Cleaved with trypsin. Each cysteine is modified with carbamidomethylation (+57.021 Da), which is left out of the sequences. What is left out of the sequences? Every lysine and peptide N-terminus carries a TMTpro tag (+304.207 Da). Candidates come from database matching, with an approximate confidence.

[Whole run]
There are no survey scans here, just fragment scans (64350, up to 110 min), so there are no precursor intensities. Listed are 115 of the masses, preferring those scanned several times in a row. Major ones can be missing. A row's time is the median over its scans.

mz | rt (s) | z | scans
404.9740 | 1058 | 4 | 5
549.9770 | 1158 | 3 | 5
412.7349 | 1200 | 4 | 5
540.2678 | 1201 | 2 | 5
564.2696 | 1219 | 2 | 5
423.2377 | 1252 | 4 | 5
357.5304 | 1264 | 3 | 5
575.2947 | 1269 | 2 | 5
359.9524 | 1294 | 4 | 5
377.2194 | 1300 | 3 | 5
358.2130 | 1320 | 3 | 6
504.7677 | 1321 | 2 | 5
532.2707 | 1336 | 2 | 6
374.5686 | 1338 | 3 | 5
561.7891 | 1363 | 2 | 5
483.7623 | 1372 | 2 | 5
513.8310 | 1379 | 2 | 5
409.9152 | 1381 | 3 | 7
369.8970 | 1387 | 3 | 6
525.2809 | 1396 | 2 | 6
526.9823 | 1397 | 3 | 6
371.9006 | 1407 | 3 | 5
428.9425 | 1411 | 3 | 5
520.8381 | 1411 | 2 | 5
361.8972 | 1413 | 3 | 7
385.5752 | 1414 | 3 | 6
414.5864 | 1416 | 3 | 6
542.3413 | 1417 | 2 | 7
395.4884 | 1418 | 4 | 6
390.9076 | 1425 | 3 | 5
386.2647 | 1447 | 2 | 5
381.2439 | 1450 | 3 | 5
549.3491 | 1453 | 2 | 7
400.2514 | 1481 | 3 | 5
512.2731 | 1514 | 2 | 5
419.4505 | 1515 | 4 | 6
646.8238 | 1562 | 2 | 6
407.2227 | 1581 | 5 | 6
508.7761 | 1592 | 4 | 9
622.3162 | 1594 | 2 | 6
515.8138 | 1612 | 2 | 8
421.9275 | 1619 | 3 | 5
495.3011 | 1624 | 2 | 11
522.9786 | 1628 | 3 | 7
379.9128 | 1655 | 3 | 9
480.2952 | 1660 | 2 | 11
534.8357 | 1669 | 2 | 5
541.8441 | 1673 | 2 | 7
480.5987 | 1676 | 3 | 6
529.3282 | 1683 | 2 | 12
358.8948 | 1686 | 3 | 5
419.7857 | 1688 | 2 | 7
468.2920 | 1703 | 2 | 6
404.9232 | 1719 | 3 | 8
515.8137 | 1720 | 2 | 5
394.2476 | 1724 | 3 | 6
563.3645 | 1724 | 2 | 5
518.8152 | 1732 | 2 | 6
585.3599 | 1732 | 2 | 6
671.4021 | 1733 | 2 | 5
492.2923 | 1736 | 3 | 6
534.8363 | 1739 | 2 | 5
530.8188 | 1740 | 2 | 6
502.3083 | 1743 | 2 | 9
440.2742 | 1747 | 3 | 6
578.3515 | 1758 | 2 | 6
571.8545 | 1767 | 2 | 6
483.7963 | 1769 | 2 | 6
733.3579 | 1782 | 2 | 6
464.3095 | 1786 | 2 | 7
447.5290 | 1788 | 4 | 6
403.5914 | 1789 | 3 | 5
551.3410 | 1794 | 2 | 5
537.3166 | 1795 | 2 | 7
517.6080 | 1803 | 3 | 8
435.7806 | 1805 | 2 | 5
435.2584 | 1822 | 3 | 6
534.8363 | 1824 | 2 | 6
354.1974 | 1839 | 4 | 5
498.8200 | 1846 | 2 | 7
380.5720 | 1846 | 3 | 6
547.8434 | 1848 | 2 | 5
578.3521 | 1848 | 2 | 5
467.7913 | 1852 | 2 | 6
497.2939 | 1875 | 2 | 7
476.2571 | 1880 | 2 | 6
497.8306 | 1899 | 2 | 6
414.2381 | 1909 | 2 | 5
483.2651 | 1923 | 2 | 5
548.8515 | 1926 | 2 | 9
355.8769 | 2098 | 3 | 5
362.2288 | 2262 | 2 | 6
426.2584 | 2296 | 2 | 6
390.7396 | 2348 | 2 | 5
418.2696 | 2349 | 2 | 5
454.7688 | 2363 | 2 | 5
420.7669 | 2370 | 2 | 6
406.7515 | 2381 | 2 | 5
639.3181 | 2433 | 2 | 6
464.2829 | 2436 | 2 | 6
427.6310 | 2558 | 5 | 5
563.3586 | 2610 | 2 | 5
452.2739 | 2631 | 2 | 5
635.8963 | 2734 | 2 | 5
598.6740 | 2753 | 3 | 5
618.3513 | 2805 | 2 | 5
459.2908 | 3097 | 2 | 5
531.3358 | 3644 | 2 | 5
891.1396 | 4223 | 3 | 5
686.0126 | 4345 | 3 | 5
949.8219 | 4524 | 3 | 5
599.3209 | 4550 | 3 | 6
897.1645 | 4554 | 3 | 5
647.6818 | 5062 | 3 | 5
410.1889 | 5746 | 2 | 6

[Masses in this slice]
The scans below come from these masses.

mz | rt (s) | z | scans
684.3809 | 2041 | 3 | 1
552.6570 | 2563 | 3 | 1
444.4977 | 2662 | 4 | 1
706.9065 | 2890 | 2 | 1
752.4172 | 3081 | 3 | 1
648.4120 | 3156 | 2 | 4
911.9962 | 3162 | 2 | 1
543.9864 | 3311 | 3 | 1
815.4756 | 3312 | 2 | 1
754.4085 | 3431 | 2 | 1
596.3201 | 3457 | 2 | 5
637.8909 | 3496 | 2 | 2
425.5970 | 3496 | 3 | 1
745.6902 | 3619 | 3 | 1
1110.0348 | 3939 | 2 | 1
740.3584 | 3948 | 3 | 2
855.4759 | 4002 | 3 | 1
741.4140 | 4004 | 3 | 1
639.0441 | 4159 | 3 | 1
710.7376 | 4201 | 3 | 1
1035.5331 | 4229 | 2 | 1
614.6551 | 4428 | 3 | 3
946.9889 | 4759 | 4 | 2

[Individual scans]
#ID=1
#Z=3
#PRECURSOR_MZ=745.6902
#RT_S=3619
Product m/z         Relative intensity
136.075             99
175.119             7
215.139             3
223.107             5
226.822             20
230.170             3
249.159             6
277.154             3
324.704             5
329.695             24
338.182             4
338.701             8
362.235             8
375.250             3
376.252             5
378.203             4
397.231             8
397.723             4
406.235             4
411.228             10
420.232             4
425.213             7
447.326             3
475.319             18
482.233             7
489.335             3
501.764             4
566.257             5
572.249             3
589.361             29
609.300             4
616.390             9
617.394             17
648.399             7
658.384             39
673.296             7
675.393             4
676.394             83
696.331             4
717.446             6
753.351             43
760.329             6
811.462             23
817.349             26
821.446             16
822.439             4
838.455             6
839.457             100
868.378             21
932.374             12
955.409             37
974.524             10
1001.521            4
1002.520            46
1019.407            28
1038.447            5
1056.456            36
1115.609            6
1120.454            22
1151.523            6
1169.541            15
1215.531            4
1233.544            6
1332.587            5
Best hit: GINSYYLTSDGSTM(ox)SYR (99%)
Peak identities:
* 136.075 = imm(Y)
* 175.119 = y1
* 215.139 = internal LT
* 249.159 = internal YL-CO
* 277.154 = internal YL
* 338.182 = y2
* 362.235 = b1
* 378.203 = internal YLT
* 425.213 = y3
* 447.326 = a2
* 475.319 = b2
* 572.249 = y4
* 589.361 = b3
* 609.300 = y5-CH4SO
* 648.399 = a4
* 658.384 = b4-H2O
* 673.296 = y5
* 676.394 = b4
* 696.331 = y6-CH4SO
* 753.351 = y7-CH4SO
* 760.329 = y6
* 811.462 = a5
* 817.349 = y7
* 821.446 = b5-H2O
* 839.457 = b5
* 868.378 = y8-CH4SO
* 932.374 = y8
* 955.409 = y9-CH4SO
* 974.524 = a6
* 1002.520 = b6
* 1019.407 = y9
* 1056.456 = y10-CH4SO
* 1115.609 = b7
* 1120.454 = y10
* 1169.541 = y11-CH4SO
* 1215.531 = y11-H2O
* 1233.544 = y11

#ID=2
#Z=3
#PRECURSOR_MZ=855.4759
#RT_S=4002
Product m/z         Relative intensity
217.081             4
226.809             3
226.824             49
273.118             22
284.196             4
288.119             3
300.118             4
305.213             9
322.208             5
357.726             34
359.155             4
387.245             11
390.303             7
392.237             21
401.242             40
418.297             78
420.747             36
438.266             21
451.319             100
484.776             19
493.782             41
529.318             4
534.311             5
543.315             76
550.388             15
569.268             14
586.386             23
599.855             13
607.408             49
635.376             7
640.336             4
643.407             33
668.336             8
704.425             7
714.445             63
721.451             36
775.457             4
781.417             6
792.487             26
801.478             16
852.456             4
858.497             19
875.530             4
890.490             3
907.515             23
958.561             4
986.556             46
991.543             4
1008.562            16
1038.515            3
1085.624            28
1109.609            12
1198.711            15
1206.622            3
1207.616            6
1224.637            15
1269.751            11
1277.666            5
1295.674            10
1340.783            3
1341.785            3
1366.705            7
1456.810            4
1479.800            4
Best hit: LPAGASGQVLAADTTDANGVK (99%)
Peak identities:
* 217.081 = internal DT
* 273.118 = internal SGQ
* 284.196 = internal VLA
* 288.119 = internal ADT
* 305.213 = cleaved tag
* 359.155 = internal AADT
* 390.303 = a1
* 418.297 = b1
* 451.319 = y1
* 550.388 = y2
* 586.386 = b3
* 607.408 = y3
* 643.407 = b4
* 704.425 = y4-NH3
* 714.445 = b5
* 721.451 = y4
* 775.457 = y5-NH3
* 781.417 = y13-NH3 2+
* 792.487 = y5
* 801.478 = b6
* 858.497 = b7
* 890.490 = y6-NH3
* 907.515 = y6
* 958.561 = a8
* 986.556 = b8
* 991.543 = y7-NH3
* 1008.562 = y7
* 1085.624 = b9
* 1109.609 = y8
* 1198.711 = b10
* 1206.622 = y9-H2O
* 1207.616 = y9-NH3
* 1224.637 = y9
* 1269.751 = b11
* 1277.666 = y10-H2O
* 1295.674 = y10
* 1340.783 = b12
* 1341.785 = b12 iso1
* 1366.705 = y11
* 1479.800 = y12

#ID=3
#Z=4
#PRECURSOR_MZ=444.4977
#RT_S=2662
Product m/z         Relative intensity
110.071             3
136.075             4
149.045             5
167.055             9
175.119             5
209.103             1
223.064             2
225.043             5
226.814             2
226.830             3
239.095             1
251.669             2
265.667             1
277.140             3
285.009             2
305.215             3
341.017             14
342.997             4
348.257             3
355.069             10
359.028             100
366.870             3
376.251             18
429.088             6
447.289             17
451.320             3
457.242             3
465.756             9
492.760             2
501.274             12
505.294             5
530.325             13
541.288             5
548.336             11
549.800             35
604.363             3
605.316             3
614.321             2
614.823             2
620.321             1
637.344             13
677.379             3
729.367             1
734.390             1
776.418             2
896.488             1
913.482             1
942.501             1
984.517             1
Best hit: AATEPAHRPAFFR (99%)
Peak identities:
* 110.071 = imm(H)
* 175.119 = y1
* 209.103 = internal AH
* 305.215 = cleaved tag
* 348.257 = a1
* 366.870 = y9 3+
* 376.251 = b1
* 447.289 = b2
* 457.242 = y7-NH3 2+
* 465.756 = y7 2+
* 492.760 = y8-NH3 2+
* 501.274 = y8 2+
* 530.325 = b3-H2O
* 541.288 = y9-NH3 2+
* 548.336 = b3
* 549.800 = y9 2+
* 605.316 = y10-H2O 2+
* 614.321 = y10 2+
* 614.823 = y10 2+ iso1
* 620.321 = y5-NH3
* 637.344 = y5
* 677.379 = b4
* 776.418 = y6-NH3
* 913.482 = y7-NH3
* 984.517 = y8-NH3

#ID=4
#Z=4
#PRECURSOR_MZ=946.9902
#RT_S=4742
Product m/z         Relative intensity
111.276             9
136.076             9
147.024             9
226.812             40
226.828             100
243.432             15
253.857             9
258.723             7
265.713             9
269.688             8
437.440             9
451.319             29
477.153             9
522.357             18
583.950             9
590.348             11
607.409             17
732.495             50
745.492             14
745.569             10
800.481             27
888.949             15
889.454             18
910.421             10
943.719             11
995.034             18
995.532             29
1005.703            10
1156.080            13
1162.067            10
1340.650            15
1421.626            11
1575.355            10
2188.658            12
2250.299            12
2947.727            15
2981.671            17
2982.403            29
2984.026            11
Best hit: unidentified

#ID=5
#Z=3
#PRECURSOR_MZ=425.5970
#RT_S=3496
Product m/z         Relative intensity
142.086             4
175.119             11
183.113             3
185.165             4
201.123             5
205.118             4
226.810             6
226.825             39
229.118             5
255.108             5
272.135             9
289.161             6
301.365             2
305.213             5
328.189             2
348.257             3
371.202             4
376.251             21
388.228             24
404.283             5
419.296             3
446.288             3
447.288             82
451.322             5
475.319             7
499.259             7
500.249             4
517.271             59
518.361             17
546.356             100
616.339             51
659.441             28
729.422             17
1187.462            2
Best hit: AAVLVEVNR (99%)
Peak identities:
* 175.119 = y1
* 201.123 = internal VE-CO
* 229.118 = internal VE
* 272.135 = y2-NH3
* 289.161 = y2
* 305.213 = cleaved tag
* 328.189 = internal VEV
* 348.257 = a1
* 371.202 = y3-NH3
* 376.251 = b1
* 388.228 = y3
* 419.296 = a2
* 447.288 = b2
* 499.259 = y4-H2O
* 500.249 = y4-NH3
* 517.271 = y4
* 518.361 = a3
* 546.356 = b3
* 616.339 = y5
* 659.441 = b4
* 729.422 = y6

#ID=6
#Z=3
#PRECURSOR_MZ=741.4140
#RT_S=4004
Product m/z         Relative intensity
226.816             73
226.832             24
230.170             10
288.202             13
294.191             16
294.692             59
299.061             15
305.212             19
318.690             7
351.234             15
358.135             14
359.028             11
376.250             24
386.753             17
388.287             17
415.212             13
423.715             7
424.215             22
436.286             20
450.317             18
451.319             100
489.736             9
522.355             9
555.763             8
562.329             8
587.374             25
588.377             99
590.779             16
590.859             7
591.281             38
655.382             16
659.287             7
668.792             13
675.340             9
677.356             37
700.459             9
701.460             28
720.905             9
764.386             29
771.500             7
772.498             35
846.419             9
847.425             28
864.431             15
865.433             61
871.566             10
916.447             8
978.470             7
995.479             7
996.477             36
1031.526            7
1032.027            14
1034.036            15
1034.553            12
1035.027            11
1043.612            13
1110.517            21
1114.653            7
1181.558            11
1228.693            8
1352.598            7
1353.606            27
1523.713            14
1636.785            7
Best hit: KGSDALEMMEAK (90%)
Peak identities:
* 305.212 = cleaved tag
* 451.319 = y1
* 522.355 = y2
* 590.859 = b6 2+
* 655.382 = b7 2+
* 720.905 = b8 2+
Likely interfering peptide: AWDSTMNAGDVALHK [z=3] - b2 562.329, y2 588.377, b3 677.356, y3 701.460, b4 764.386, y4 772.498, b5 865.433, y5 871.566, b6 996.477, y7 1043.612, b7 1110.517, y8 1114.653, b8 1181.558, y9 1228.693, b10 1353.606, b12 1523.713, b13 1636.785

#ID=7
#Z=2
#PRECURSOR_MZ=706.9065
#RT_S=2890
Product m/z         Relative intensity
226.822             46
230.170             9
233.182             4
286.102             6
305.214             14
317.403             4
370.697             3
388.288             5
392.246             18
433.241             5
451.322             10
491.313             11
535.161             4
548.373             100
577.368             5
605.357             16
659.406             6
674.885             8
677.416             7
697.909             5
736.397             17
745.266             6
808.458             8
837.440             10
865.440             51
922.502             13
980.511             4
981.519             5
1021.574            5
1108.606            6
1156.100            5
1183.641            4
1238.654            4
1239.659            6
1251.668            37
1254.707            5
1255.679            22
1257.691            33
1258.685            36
Best hit: SVNMEPK (99%)
Peak identities:
* 305.214 = cleaved tag
* 392.246 = b1
* 451.322 = y1
* 491.313 = b2
* 548.373 = y2
* 577.368 = a3
* 605.357 = b3
* 659.406 = y3-H2O
* 677.416 = y3
* 697.909 = parent-H2O 2+
* 736.397 = b4
* 808.458 = y4
* 865.440 = b5
* 922.502 = y5
* 1021.574 = y6

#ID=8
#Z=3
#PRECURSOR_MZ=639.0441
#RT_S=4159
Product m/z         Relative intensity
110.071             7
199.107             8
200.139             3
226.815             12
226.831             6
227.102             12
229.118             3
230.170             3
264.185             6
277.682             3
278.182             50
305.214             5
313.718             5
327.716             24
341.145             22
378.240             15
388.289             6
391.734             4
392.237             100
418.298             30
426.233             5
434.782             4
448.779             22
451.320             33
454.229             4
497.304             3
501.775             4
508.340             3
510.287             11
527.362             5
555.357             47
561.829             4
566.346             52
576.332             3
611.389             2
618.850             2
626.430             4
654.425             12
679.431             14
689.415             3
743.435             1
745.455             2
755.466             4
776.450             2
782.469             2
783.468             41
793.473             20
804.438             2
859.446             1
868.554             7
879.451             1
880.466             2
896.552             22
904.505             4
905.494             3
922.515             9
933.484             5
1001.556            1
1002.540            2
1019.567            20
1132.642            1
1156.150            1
Best hit: LHVELPENIDK (99%)
Peak identities:
* 110.071 = imm(H)
* 199.107 = internal PE-CO
* 227.102 = internal PE
* 229.118 = internal VE
* 278.182 = b2 2+
* 305.214 = cleaved tag
* 327.716 = b3 2+
* 341.145 = internal PEN
* 392.237 = b4 2+
* 418.298 = b1
* 448.779 = b5 2+
* 451.320 = y1
* 454.229 = internal LPEN
* 497.304 = b6 2+
* 501.775 = y6-NH3 2+
* 510.287 = y6 2+
* 527.362 = a2
* 555.357 = b2
* 561.829 = b7 2+
* 566.346 = y2
* 618.850 = b8 2+
* 626.430 = a3
* 654.425 = b3
* 679.431 = y3
* 776.450 = y4-NH3
* 783.468 = b4
* 793.473 = y4
* 868.554 = a5
* 896.552 = b5
* 904.505 = y5-H2O
* 905.494 = y5-NH3
* 922.515 = y5
* 1001.556 = y6-H2O
* 1002.540 = y6-NH3
* 1019.567 = y6
* 1132.642 = y7

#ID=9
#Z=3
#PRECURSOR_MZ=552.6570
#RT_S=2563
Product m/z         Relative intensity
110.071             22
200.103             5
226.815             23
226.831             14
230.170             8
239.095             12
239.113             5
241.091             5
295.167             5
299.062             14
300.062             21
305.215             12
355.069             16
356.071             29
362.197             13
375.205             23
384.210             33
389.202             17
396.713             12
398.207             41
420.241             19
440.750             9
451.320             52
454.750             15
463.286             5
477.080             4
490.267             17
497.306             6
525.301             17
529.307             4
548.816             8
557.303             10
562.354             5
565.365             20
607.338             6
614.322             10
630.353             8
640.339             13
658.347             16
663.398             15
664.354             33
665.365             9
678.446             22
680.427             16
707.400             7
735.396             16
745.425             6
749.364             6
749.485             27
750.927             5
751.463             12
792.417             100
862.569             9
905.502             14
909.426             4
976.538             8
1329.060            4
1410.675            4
Best hit: ASSGGAGLAQTK (99%)
Peak identities:
* 305.215 = cleaved tag
* 451.320 = y1
* 463.286 = b2
* 607.338 = b4
* 663.398 = y3-NH3
* 664.354 = b5
* 680.427 = y3
* 707.400 = a6
* 735.396 = b6
* 751.463 = y4
* 792.417 = b7
* 905.502 = b8
* 976.538 = b9

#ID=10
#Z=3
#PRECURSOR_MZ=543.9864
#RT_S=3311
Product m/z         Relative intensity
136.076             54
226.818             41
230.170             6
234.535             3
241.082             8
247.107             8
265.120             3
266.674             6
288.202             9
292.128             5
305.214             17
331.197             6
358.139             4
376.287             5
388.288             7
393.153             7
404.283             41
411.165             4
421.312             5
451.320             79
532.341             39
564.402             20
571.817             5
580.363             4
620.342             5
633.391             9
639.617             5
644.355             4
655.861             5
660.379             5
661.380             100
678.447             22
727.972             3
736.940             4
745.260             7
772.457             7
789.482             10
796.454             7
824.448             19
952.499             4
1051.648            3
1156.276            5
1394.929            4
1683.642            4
Best hit: VQEYQNLK (99%)
Peak identities:
* 136.076 = imm(Y)
* 292.128 = internal YQ
* 305.214 = cleaved tag
* 376.287 = a1
* 404.283 = b1
* 451.320 = y1
* 532.341 = b2
* 564.402 = y2
* 633.391 = a3
* 644.355 = b3-NH3
* 661.380 = b3
* 678.447 = y3
* 789.482 = y4-NH3
* 796.454 = a4
* 824.448 = b4
* 952.499 = b5

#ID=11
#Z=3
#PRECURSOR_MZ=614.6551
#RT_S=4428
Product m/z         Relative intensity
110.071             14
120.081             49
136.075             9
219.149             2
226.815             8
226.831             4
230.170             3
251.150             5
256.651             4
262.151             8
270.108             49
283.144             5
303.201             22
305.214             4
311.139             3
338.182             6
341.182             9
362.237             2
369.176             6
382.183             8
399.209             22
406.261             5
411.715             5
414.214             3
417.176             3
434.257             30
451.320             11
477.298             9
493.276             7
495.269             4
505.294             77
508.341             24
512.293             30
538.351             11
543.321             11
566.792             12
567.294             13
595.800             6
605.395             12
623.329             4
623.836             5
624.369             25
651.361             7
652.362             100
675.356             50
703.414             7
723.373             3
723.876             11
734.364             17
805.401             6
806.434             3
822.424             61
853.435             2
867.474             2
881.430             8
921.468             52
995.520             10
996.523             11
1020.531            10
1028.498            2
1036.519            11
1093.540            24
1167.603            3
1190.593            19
Best hit: EAFPGDVFYLHSR (99%)
Peak identities:
* 110.071 = imm(H)
* 120.081 = imm(F)
* 136.075 = imm(Y)
* 251.150 = internal LH
* 256.651 = y4 2+
* 262.151 = y2
* 270.108 = internal PGD
* 283.144 = internal FY-CO
* 305.214 = cleaved tag
* 311.139 = internal FY
* 338.182 = y5 2+
* 369.176 = internal PGDV
* 382.183 = y3-NH3
* 399.209 = y3
* 406.261 = a1
* 411.715 = y6 2+
* 414.214 = internal YLH
* 417.176 = internal FPGD
* 434.257 = b1
* 477.298 = a2
* 495.269 = y4-NH3
* 505.294 = b2
* 512.293 = y4
* 595.800 = y10 2+
* 624.369 = a3
* 652.362 = b3
* 675.356 = y5
* 805.401 = y6-NH3
* 806.434 = b5
* 822.424 = y6
* 921.468 = b6
* 1020.531 = b7
* 1036.519 = y8
* 1093.540 = y9
* 1167.603 = b8
* 1190.593 = y10

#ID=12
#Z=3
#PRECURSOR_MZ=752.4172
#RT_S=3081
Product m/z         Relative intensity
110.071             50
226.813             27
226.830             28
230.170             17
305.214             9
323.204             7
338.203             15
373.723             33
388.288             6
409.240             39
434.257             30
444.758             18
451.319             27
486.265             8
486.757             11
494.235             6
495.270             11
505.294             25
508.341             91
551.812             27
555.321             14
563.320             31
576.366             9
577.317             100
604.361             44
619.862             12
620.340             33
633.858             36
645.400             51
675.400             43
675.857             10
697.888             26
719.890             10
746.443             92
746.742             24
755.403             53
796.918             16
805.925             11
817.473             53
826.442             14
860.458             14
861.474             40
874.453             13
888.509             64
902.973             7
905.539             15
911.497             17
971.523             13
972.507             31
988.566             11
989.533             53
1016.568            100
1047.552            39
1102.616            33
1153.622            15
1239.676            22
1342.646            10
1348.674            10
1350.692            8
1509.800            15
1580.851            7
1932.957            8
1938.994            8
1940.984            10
Best hit: EAVAAAAQHIQDTHGK (99%)
Peak identities:
* 110.071 = imm(H)
* 305.214 = cleaved tag
* 323.204 = y3 2+
* 434.257 = b1
* 451.319 = y1
* 486.265 = y6-H2O 2+
* 486.757 = y6-NH3 2+
* 494.235 = internal HIQD
* 495.270 = y6 2+
* 505.294 = b2
* 508.341 = y2
* 551.812 = y7 2+
* 576.366 = a3
* 577.317 = b9 2+
* 604.361 = b3
* 620.340 = y8 2+
* 633.858 = b10 2+
* 645.400 = y3
* 675.400 = b4
* 675.857 = y9-NH3 2+
* 697.888 = b11 2+
* 719.890 = y10 2+
* 746.443 = b5
* 746.742 = parent-NH3 3+
* 755.403 = b12 2+
* 796.918 = b13-H2O 2+
* 805.925 = b13 2+
* 817.473 = b6
* 826.442 = y13 2+
* 861.474 = y5
* 874.453 = b14 2+
* 888.509 = b7
* 902.973 = b15 2+
* 911.497 = y15 2+
* 971.523 = y6-H2O
* 972.507 = y6-NH3
* 989.533 = y6
* 1016.568 = b8
* 1102.616 = y7
* 1153.622 = b9
* 1239.676 = y8
* 1509.800 = b12
* 1580.851 = y12

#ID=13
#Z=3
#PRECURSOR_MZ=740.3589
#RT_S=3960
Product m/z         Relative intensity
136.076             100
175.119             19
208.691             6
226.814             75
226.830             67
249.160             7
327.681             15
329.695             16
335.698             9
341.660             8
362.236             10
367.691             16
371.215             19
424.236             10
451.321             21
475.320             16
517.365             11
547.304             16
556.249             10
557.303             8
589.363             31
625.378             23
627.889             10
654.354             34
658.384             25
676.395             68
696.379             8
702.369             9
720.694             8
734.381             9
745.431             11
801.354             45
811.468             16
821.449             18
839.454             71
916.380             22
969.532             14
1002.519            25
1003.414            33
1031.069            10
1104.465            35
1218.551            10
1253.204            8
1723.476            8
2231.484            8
Against scan 1, the neutral mass is about 15.99 Da lighter. The peaks in common include scan 1's b1, b2, b3, b4, b5, b6 and y1. Shifted by that mass: that scan's y4 to 556.249, y7 to 801.354, y8 to 916.380, y9 to 1003.414, y10 to 1104.465.
Best hit: GINSYYLTSDGSTMSYR (99%)
Peak identities:
* 136.076 = imm(Y)
* 175.119 = y1
* 362.236 = b1
* 475.320 = b2
* 556.249 = y4
* 589.363 = b3
* 658.384 = b4-H2O
* 676.395 = b4
* 801.354 = y7
* 821.449 = b5-H2O
* 839.454 = b5
* 916.380 = y8
* 1002.519 = b6
* 1003.414 = y9
* 1104.465 = y10

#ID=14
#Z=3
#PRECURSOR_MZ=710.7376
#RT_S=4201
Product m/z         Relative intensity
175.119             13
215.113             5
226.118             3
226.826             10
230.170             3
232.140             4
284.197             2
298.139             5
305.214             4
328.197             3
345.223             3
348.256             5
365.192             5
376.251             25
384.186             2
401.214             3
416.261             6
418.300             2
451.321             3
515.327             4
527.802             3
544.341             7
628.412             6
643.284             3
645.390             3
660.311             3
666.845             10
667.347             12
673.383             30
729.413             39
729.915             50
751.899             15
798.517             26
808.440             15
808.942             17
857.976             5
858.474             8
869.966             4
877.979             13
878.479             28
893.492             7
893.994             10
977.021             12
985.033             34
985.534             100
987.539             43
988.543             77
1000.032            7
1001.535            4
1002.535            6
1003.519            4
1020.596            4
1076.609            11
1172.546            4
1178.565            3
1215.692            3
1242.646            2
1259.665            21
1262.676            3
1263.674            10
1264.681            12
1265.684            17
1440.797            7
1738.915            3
Best hit: APAEPQRYDAVLVAIGR (99%)
Peak identities:
* 175.119 = y1
* 215.113 = y2-NH3
* 232.140 = y2
* 284.197 = internal AVL
* 298.139 = internal PAE
* 305.214 = cleaved tag
* 328.197 = y3-NH3
* 345.223 = y3
* 348.256 = a1
* 376.251 = b1
* 416.261 = y4
* 515.327 = y5
* 527.802 = b7 2+
* 544.341 = b3
* 628.412 = y6
* 645.390 = a4
* 660.311 = internal PQRYD
* 666.845 = b9 2+
* 667.347 = b9 2+ iso1
* 673.383 = b4
* 729.413 = y13 2+
* 729.915 = y13 2+ iso1
* 751.899 = b11 2+
* 798.517 = y8
* 808.440 = b12 2+
* 808.942 = b12 2+ iso1
* 857.976 = b13 2+
* 858.474 = b13 2+ iso1
* 877.979 = y16 2+
* 893.492 = b14 2+
* 893.994 = b14 2+ iso1
* 1076.609 = y10
* 1215.692 = y11-NH3
* 1440.797 = y13-NH3

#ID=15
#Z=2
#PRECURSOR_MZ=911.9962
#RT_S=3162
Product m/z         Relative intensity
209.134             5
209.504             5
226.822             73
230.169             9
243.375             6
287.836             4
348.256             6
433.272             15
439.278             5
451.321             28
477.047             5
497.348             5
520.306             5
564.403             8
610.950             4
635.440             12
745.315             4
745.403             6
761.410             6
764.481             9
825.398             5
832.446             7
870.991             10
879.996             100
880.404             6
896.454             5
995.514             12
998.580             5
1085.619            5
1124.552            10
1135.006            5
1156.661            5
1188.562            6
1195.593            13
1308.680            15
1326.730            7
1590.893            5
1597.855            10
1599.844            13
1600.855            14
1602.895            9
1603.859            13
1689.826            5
Best hit: QSM(ox)ASAYEAIK (99%)
Peak identities:
* 433.272 = b1
* 451.321 = y1
* 520.306 = b2
* 564.403 = y2
* 635.440 = y3
* 761.410 = b5-CH4SO
* 764.481 = y4
* 825.398 = b5
* 832.446 = b6-CH4SO
* 879.996 = parent-CH4SO 2+
* 896.454 = b6
* 995.514 = b7-CH4SO
* 998.580 = y6
* 1085.619 = y7
* 1124.552 = b8-CH4SO
* 1156.661 = y8
* 1188.562 = b8
* 1195.593 = b9-CH4SO
* 1308.680 = b10-CH4SO
* 1326.730 = y10-CH4SO

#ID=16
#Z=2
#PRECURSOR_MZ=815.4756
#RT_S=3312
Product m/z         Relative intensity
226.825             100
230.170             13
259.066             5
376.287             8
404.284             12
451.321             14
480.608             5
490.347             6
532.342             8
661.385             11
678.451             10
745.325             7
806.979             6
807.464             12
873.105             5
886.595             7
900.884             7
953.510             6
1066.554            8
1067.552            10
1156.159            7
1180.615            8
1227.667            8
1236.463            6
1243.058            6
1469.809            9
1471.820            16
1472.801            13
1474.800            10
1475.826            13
The same neutral mass as scan 10, at another charge and at about the same time. The peaks in common include scan 10's b1, b2, b3, y1 and y3.
Best hit: VQEYQNLK (98%)
Peak identities:
* 376.287 = a1
* 404.284 = b1
* 451.321 = y1
* 532.342 = b2
* 661.385 = b3
* 678.451 = y3
* 1066.554 = b6
* 1067.552 = b6 iso1

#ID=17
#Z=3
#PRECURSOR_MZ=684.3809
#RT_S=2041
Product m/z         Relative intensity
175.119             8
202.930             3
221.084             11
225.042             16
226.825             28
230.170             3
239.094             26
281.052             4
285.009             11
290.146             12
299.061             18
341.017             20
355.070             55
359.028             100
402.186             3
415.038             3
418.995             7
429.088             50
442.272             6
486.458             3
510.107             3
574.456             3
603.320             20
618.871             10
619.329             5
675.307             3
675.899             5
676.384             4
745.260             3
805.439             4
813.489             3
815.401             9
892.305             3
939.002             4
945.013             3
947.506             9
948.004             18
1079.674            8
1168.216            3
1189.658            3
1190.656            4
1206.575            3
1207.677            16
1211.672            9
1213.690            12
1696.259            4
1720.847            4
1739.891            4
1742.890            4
Best hit: HAYQKPDGSVGQR (90%)
Peak identities:
* 175.119 = y1
* 442.272 = b1
* 603.320 = y6
* 618.871 = b5 2+
* 805.439 = y12 2+
* 815.401 = y8
* 939.002 = b12 2+

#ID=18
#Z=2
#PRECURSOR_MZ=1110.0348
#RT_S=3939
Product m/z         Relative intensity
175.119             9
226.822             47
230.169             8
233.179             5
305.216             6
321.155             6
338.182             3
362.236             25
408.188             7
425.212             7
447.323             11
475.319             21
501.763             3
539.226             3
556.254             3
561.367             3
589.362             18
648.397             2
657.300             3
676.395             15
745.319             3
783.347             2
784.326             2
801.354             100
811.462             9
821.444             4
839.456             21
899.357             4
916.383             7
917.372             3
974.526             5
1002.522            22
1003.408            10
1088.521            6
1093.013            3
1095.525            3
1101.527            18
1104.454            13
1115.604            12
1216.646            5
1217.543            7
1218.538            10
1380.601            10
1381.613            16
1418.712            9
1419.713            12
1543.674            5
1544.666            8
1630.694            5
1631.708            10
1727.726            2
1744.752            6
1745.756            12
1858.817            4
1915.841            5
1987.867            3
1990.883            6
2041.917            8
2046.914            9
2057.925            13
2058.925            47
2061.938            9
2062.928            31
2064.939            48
The same neutral mass as scan 13, at another charge and at about the same time. Recurring here: that scan's b5, b6, y1, y4, y7, y8, y9 and y10.
Best hit: GINSYYLTSDGSTMSYR (99%)
Peak identities:
* 175.119 = y1
* 305.216 = cleaved tag
* 321.155 = y2-NH3
* 338.182 = y2
* 362.236 = b1
* 408.188 = y3-NH3
* 425.212 = y3
* 447.323 = a2
* 475.319 = b2
* 539.226 = y4-NH3
* 556.254 = y4
* 561.367 = a3
* 589.362 = b3
* 648.397 = a4
* 657.300 = y5
* 676.395 = b4
* 783.347 = y7-H2O
* 784.326 = y7-NH3
* 801.354 = y7
* 811.462 = a5
* 821.444 = b5-H2O
* 839.456 = b5
* 899.357 = y8-NH3
* 916.383 = y8
* 974.526 = a6
* 1002.522 = b6
* 1003.408 = y9
* 1101.527 = parent-NH3 2+
* 1104.454 = y10
* 1115.604 = b7
* 1216.646 = b8
* 1217.543 = y11
* 1218.538 = y11 iso1
* 1380.601 = y12
* 1381.613 = y12 iso1
* 1418.712 = b10
* 1419.713 = b10 iso1
* 1543.674 = y13
* 1544.666 = y13 iso1
* 1630.694 = y14
* 1727.726 = y15-NH3
* 1744.752 = y15
* 1745.756 = y15 iso1

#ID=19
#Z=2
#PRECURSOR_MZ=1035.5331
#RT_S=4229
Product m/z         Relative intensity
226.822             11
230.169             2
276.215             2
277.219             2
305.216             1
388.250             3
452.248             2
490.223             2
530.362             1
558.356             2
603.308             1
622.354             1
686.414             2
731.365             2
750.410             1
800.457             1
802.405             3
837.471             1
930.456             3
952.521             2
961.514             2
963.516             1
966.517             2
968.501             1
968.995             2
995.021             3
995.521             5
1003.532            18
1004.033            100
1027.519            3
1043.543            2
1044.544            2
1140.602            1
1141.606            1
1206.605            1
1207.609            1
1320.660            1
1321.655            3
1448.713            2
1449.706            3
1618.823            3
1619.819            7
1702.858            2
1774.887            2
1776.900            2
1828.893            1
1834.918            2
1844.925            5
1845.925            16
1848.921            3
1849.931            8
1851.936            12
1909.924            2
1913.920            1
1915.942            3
Best hit: M(ox)GLQNYLQAQIREEG (90%)
Peak identities:
* 305.216 = cleaved tag
* 452.248 = b1
* 490.223 = y4
* 558.356 = b3-CH4SO
* 603.308 = y5
* 622.354 = b3
* 686.414 = b4-CH4SO
* 731.365 = y6
* 750.410 = b4
* 800.457 = b5-CH4SO
* 802.405 = y7
* 930.456 = y8
* 963.516 = b6-CH4SO
* 1003.532 = parent-CH4SO 2+
* 1027.519 = b6
* 1043.543 = y9
* 1044.544 = y9 iso1
* 1140.602 = b7
* 1141.606 = b7 iso1
* 1206.605 = y10
* 1207.609 = y10 iso1
* 1320.660 = y11
* 1448.713 = y12
* 1449.706 = y12 iso1
* 1618.823 = y14

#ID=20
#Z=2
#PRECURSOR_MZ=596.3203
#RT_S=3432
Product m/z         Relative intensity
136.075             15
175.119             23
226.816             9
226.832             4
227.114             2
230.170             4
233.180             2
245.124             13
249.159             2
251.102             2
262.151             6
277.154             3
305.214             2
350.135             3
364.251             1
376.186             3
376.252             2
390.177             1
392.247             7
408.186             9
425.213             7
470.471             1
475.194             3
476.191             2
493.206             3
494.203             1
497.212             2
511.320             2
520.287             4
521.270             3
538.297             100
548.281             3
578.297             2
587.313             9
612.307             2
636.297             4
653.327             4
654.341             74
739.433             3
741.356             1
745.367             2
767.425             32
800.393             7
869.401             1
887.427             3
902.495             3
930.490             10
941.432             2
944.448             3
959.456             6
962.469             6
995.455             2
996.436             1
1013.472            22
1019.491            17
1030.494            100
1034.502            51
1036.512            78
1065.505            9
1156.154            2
Best hit: SFDIYSR (99%)
Peak identities:
* 136.075 = imm(Y)
* 175.119 = y1
* 245.124 = y2-NH3
* 249.159 = internal IY-CO
* 251.102 = internal YS
* 262.151 = y2
* 277.154 = internal IY
* 305.214 = cleaved tag
* 364.251 = a1
* 376.186 = internal FDI
* 392.247 = b1
* 408.186 = y3-NH3
* 425.213 = y3
* 511.320 = a2
* 520.287 = y4-H2O
* 521.270 = y4-NH3
* 538.297 = y4
* 587.313 = parent-H2O 2+
* 636.297 = y5-NH3
* 653.327 = y5
* 654.341 = b3
* 739.433 = a4
* 767.425 = b4
* 800.393 = y6
* 902.495 = a5
* 930.490 = b5

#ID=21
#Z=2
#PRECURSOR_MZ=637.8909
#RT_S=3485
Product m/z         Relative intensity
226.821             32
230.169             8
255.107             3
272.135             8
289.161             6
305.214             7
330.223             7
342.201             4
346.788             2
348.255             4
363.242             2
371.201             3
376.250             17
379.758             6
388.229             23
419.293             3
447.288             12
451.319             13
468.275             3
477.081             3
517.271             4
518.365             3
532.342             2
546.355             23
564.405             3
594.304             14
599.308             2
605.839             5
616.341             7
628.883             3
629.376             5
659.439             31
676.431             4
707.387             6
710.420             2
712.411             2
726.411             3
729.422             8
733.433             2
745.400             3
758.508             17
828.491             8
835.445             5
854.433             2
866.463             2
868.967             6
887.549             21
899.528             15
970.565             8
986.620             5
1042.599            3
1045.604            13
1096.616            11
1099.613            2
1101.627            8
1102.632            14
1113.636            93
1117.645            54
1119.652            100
The same neutral mass as scan 5, in a different charge state and at about the same time. Shared peaks include scan 5's b2, b3, b4, y2, y3, y4, y5 and y6.
Best hit: AAVLVEVNR (99%)
Peak identities:
* 272.135 = y2-NH3
* 289.161 = y2
* 305.214 = cleaved tag
* 342.201 = internal LVE
* 348.255 = a1
* 371.201 = y3-NH3
* 376.250 = b1
* 388.229 = y3
* 419.293 = a2
* 447.288 = b2
* 517.271 = y4
* 518.365 = a3
* 546.355 = b3
* 599.308 = y5-NH3
* 616.341 = y5
* 628.883 = parent-H2O 2+
* 629.376 = parent-NH3 2+
* 659.439 = b4
* 729.422 = y6
* 758.508 = b5
* 828.491 = y7
* 887.549 = b6
* 899.528 = y8
* 986.620 = b7
Likely interfering peptide: SSDIQPAPVAGMK [z=3] - y1 451.319, b3 594.304, b4 707.387, y4 710.420, b5 835.445

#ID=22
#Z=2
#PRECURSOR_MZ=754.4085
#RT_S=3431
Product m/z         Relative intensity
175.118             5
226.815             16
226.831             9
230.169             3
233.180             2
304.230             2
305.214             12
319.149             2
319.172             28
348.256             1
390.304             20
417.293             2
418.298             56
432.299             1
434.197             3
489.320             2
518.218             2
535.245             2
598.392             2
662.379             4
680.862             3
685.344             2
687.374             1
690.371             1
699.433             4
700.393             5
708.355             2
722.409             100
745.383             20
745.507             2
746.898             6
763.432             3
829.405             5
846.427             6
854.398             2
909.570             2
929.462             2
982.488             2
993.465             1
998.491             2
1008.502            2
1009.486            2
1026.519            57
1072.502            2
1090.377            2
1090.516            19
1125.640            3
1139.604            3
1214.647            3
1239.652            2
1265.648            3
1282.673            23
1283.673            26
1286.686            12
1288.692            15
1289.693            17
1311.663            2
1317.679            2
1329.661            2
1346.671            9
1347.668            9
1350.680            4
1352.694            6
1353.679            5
Best hit: LPM(ox)TPITDSGR (99%)
Peak identities:
* 175.118 = y1
* 305.214 = cleaved tag
* 319.172 = y3
* 390.304 = a1
* 418.298 = b1
* 434.197 = y4
* 518.218 = y5-NH3
* 535.245 = y5
* 662.379 = b3
* 699.433 = b4-CH4SO
* 722.409 = parent-CH4SO 2+
* 745.383 = y7
* 763.432 = b4
* 829.405 = y8-NH3
* 846.427 = y8
* 909.570 = b6-CH4SO
* 929.462 = y9-CH4SO
* 993.465 = y9
* 1026.519 = y10-CH4SO
* 1072.502 = y10-H2O
* 1090.516 = y10
* 1125.640 = b8-CH4SO

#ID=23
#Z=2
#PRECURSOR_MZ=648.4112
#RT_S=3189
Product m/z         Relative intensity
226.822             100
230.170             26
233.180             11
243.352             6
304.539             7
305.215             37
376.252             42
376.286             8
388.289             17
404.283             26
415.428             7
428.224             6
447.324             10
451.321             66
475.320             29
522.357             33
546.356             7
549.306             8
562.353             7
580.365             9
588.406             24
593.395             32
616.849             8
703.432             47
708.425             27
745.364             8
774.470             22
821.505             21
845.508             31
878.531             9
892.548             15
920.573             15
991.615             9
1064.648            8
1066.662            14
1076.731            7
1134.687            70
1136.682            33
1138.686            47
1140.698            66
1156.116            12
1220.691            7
Best hit: AVIDAAK (99%)
Peak identities:
* 305.215 = cleaved tag
* 376.252 = b1
* 447.324 = a2
* 451.321 = y1
* 475.320 = b2
* 522.357 = y2
* 588.406 = b3
* 593.395 = y3
* 703.432 = b4
* 708.425 = y4
* 774.470 = b5
* 821.505 = y5
* 845.508 = b6
* 920.573 = y6

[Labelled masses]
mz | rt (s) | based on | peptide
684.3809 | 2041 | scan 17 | HAYQKPDGSVGQR
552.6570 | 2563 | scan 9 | ASSGGAGLAQTK
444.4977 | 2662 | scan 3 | AATEPAHRPAFFR
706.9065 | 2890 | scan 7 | SVNMEPK
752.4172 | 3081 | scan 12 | EAVAAAAQHIQDTHGK
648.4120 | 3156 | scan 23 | AVIDAAK
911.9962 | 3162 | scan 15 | QSM(ox)ASAYEAIK
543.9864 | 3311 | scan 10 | VQEYQNLK
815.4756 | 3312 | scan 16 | VQEYQNLK
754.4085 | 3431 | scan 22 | LPM(ox)TPITDSGR
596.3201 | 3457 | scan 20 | SFDIYSR
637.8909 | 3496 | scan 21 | AAVLVEVNR
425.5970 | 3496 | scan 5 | AAVLVEVNR
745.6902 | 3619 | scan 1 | GINSYYLTSDGSTM(ox)SYR
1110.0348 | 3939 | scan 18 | GINSYYLTSDGSTMSYR
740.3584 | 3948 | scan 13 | GINSYYLTSDGSTMSYR
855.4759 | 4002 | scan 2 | LPAGASGQVLAADTTDANGVK
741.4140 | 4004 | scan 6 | KGSDALEMMEAK
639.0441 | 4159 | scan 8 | LHVELPENIDK
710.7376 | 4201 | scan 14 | APAEPQRYDAVLVAIGR
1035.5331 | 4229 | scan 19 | M(ox)GLQNYLQAQIREEG
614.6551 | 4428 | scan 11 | EAFPGDVFYLHSR
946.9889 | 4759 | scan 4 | unassigned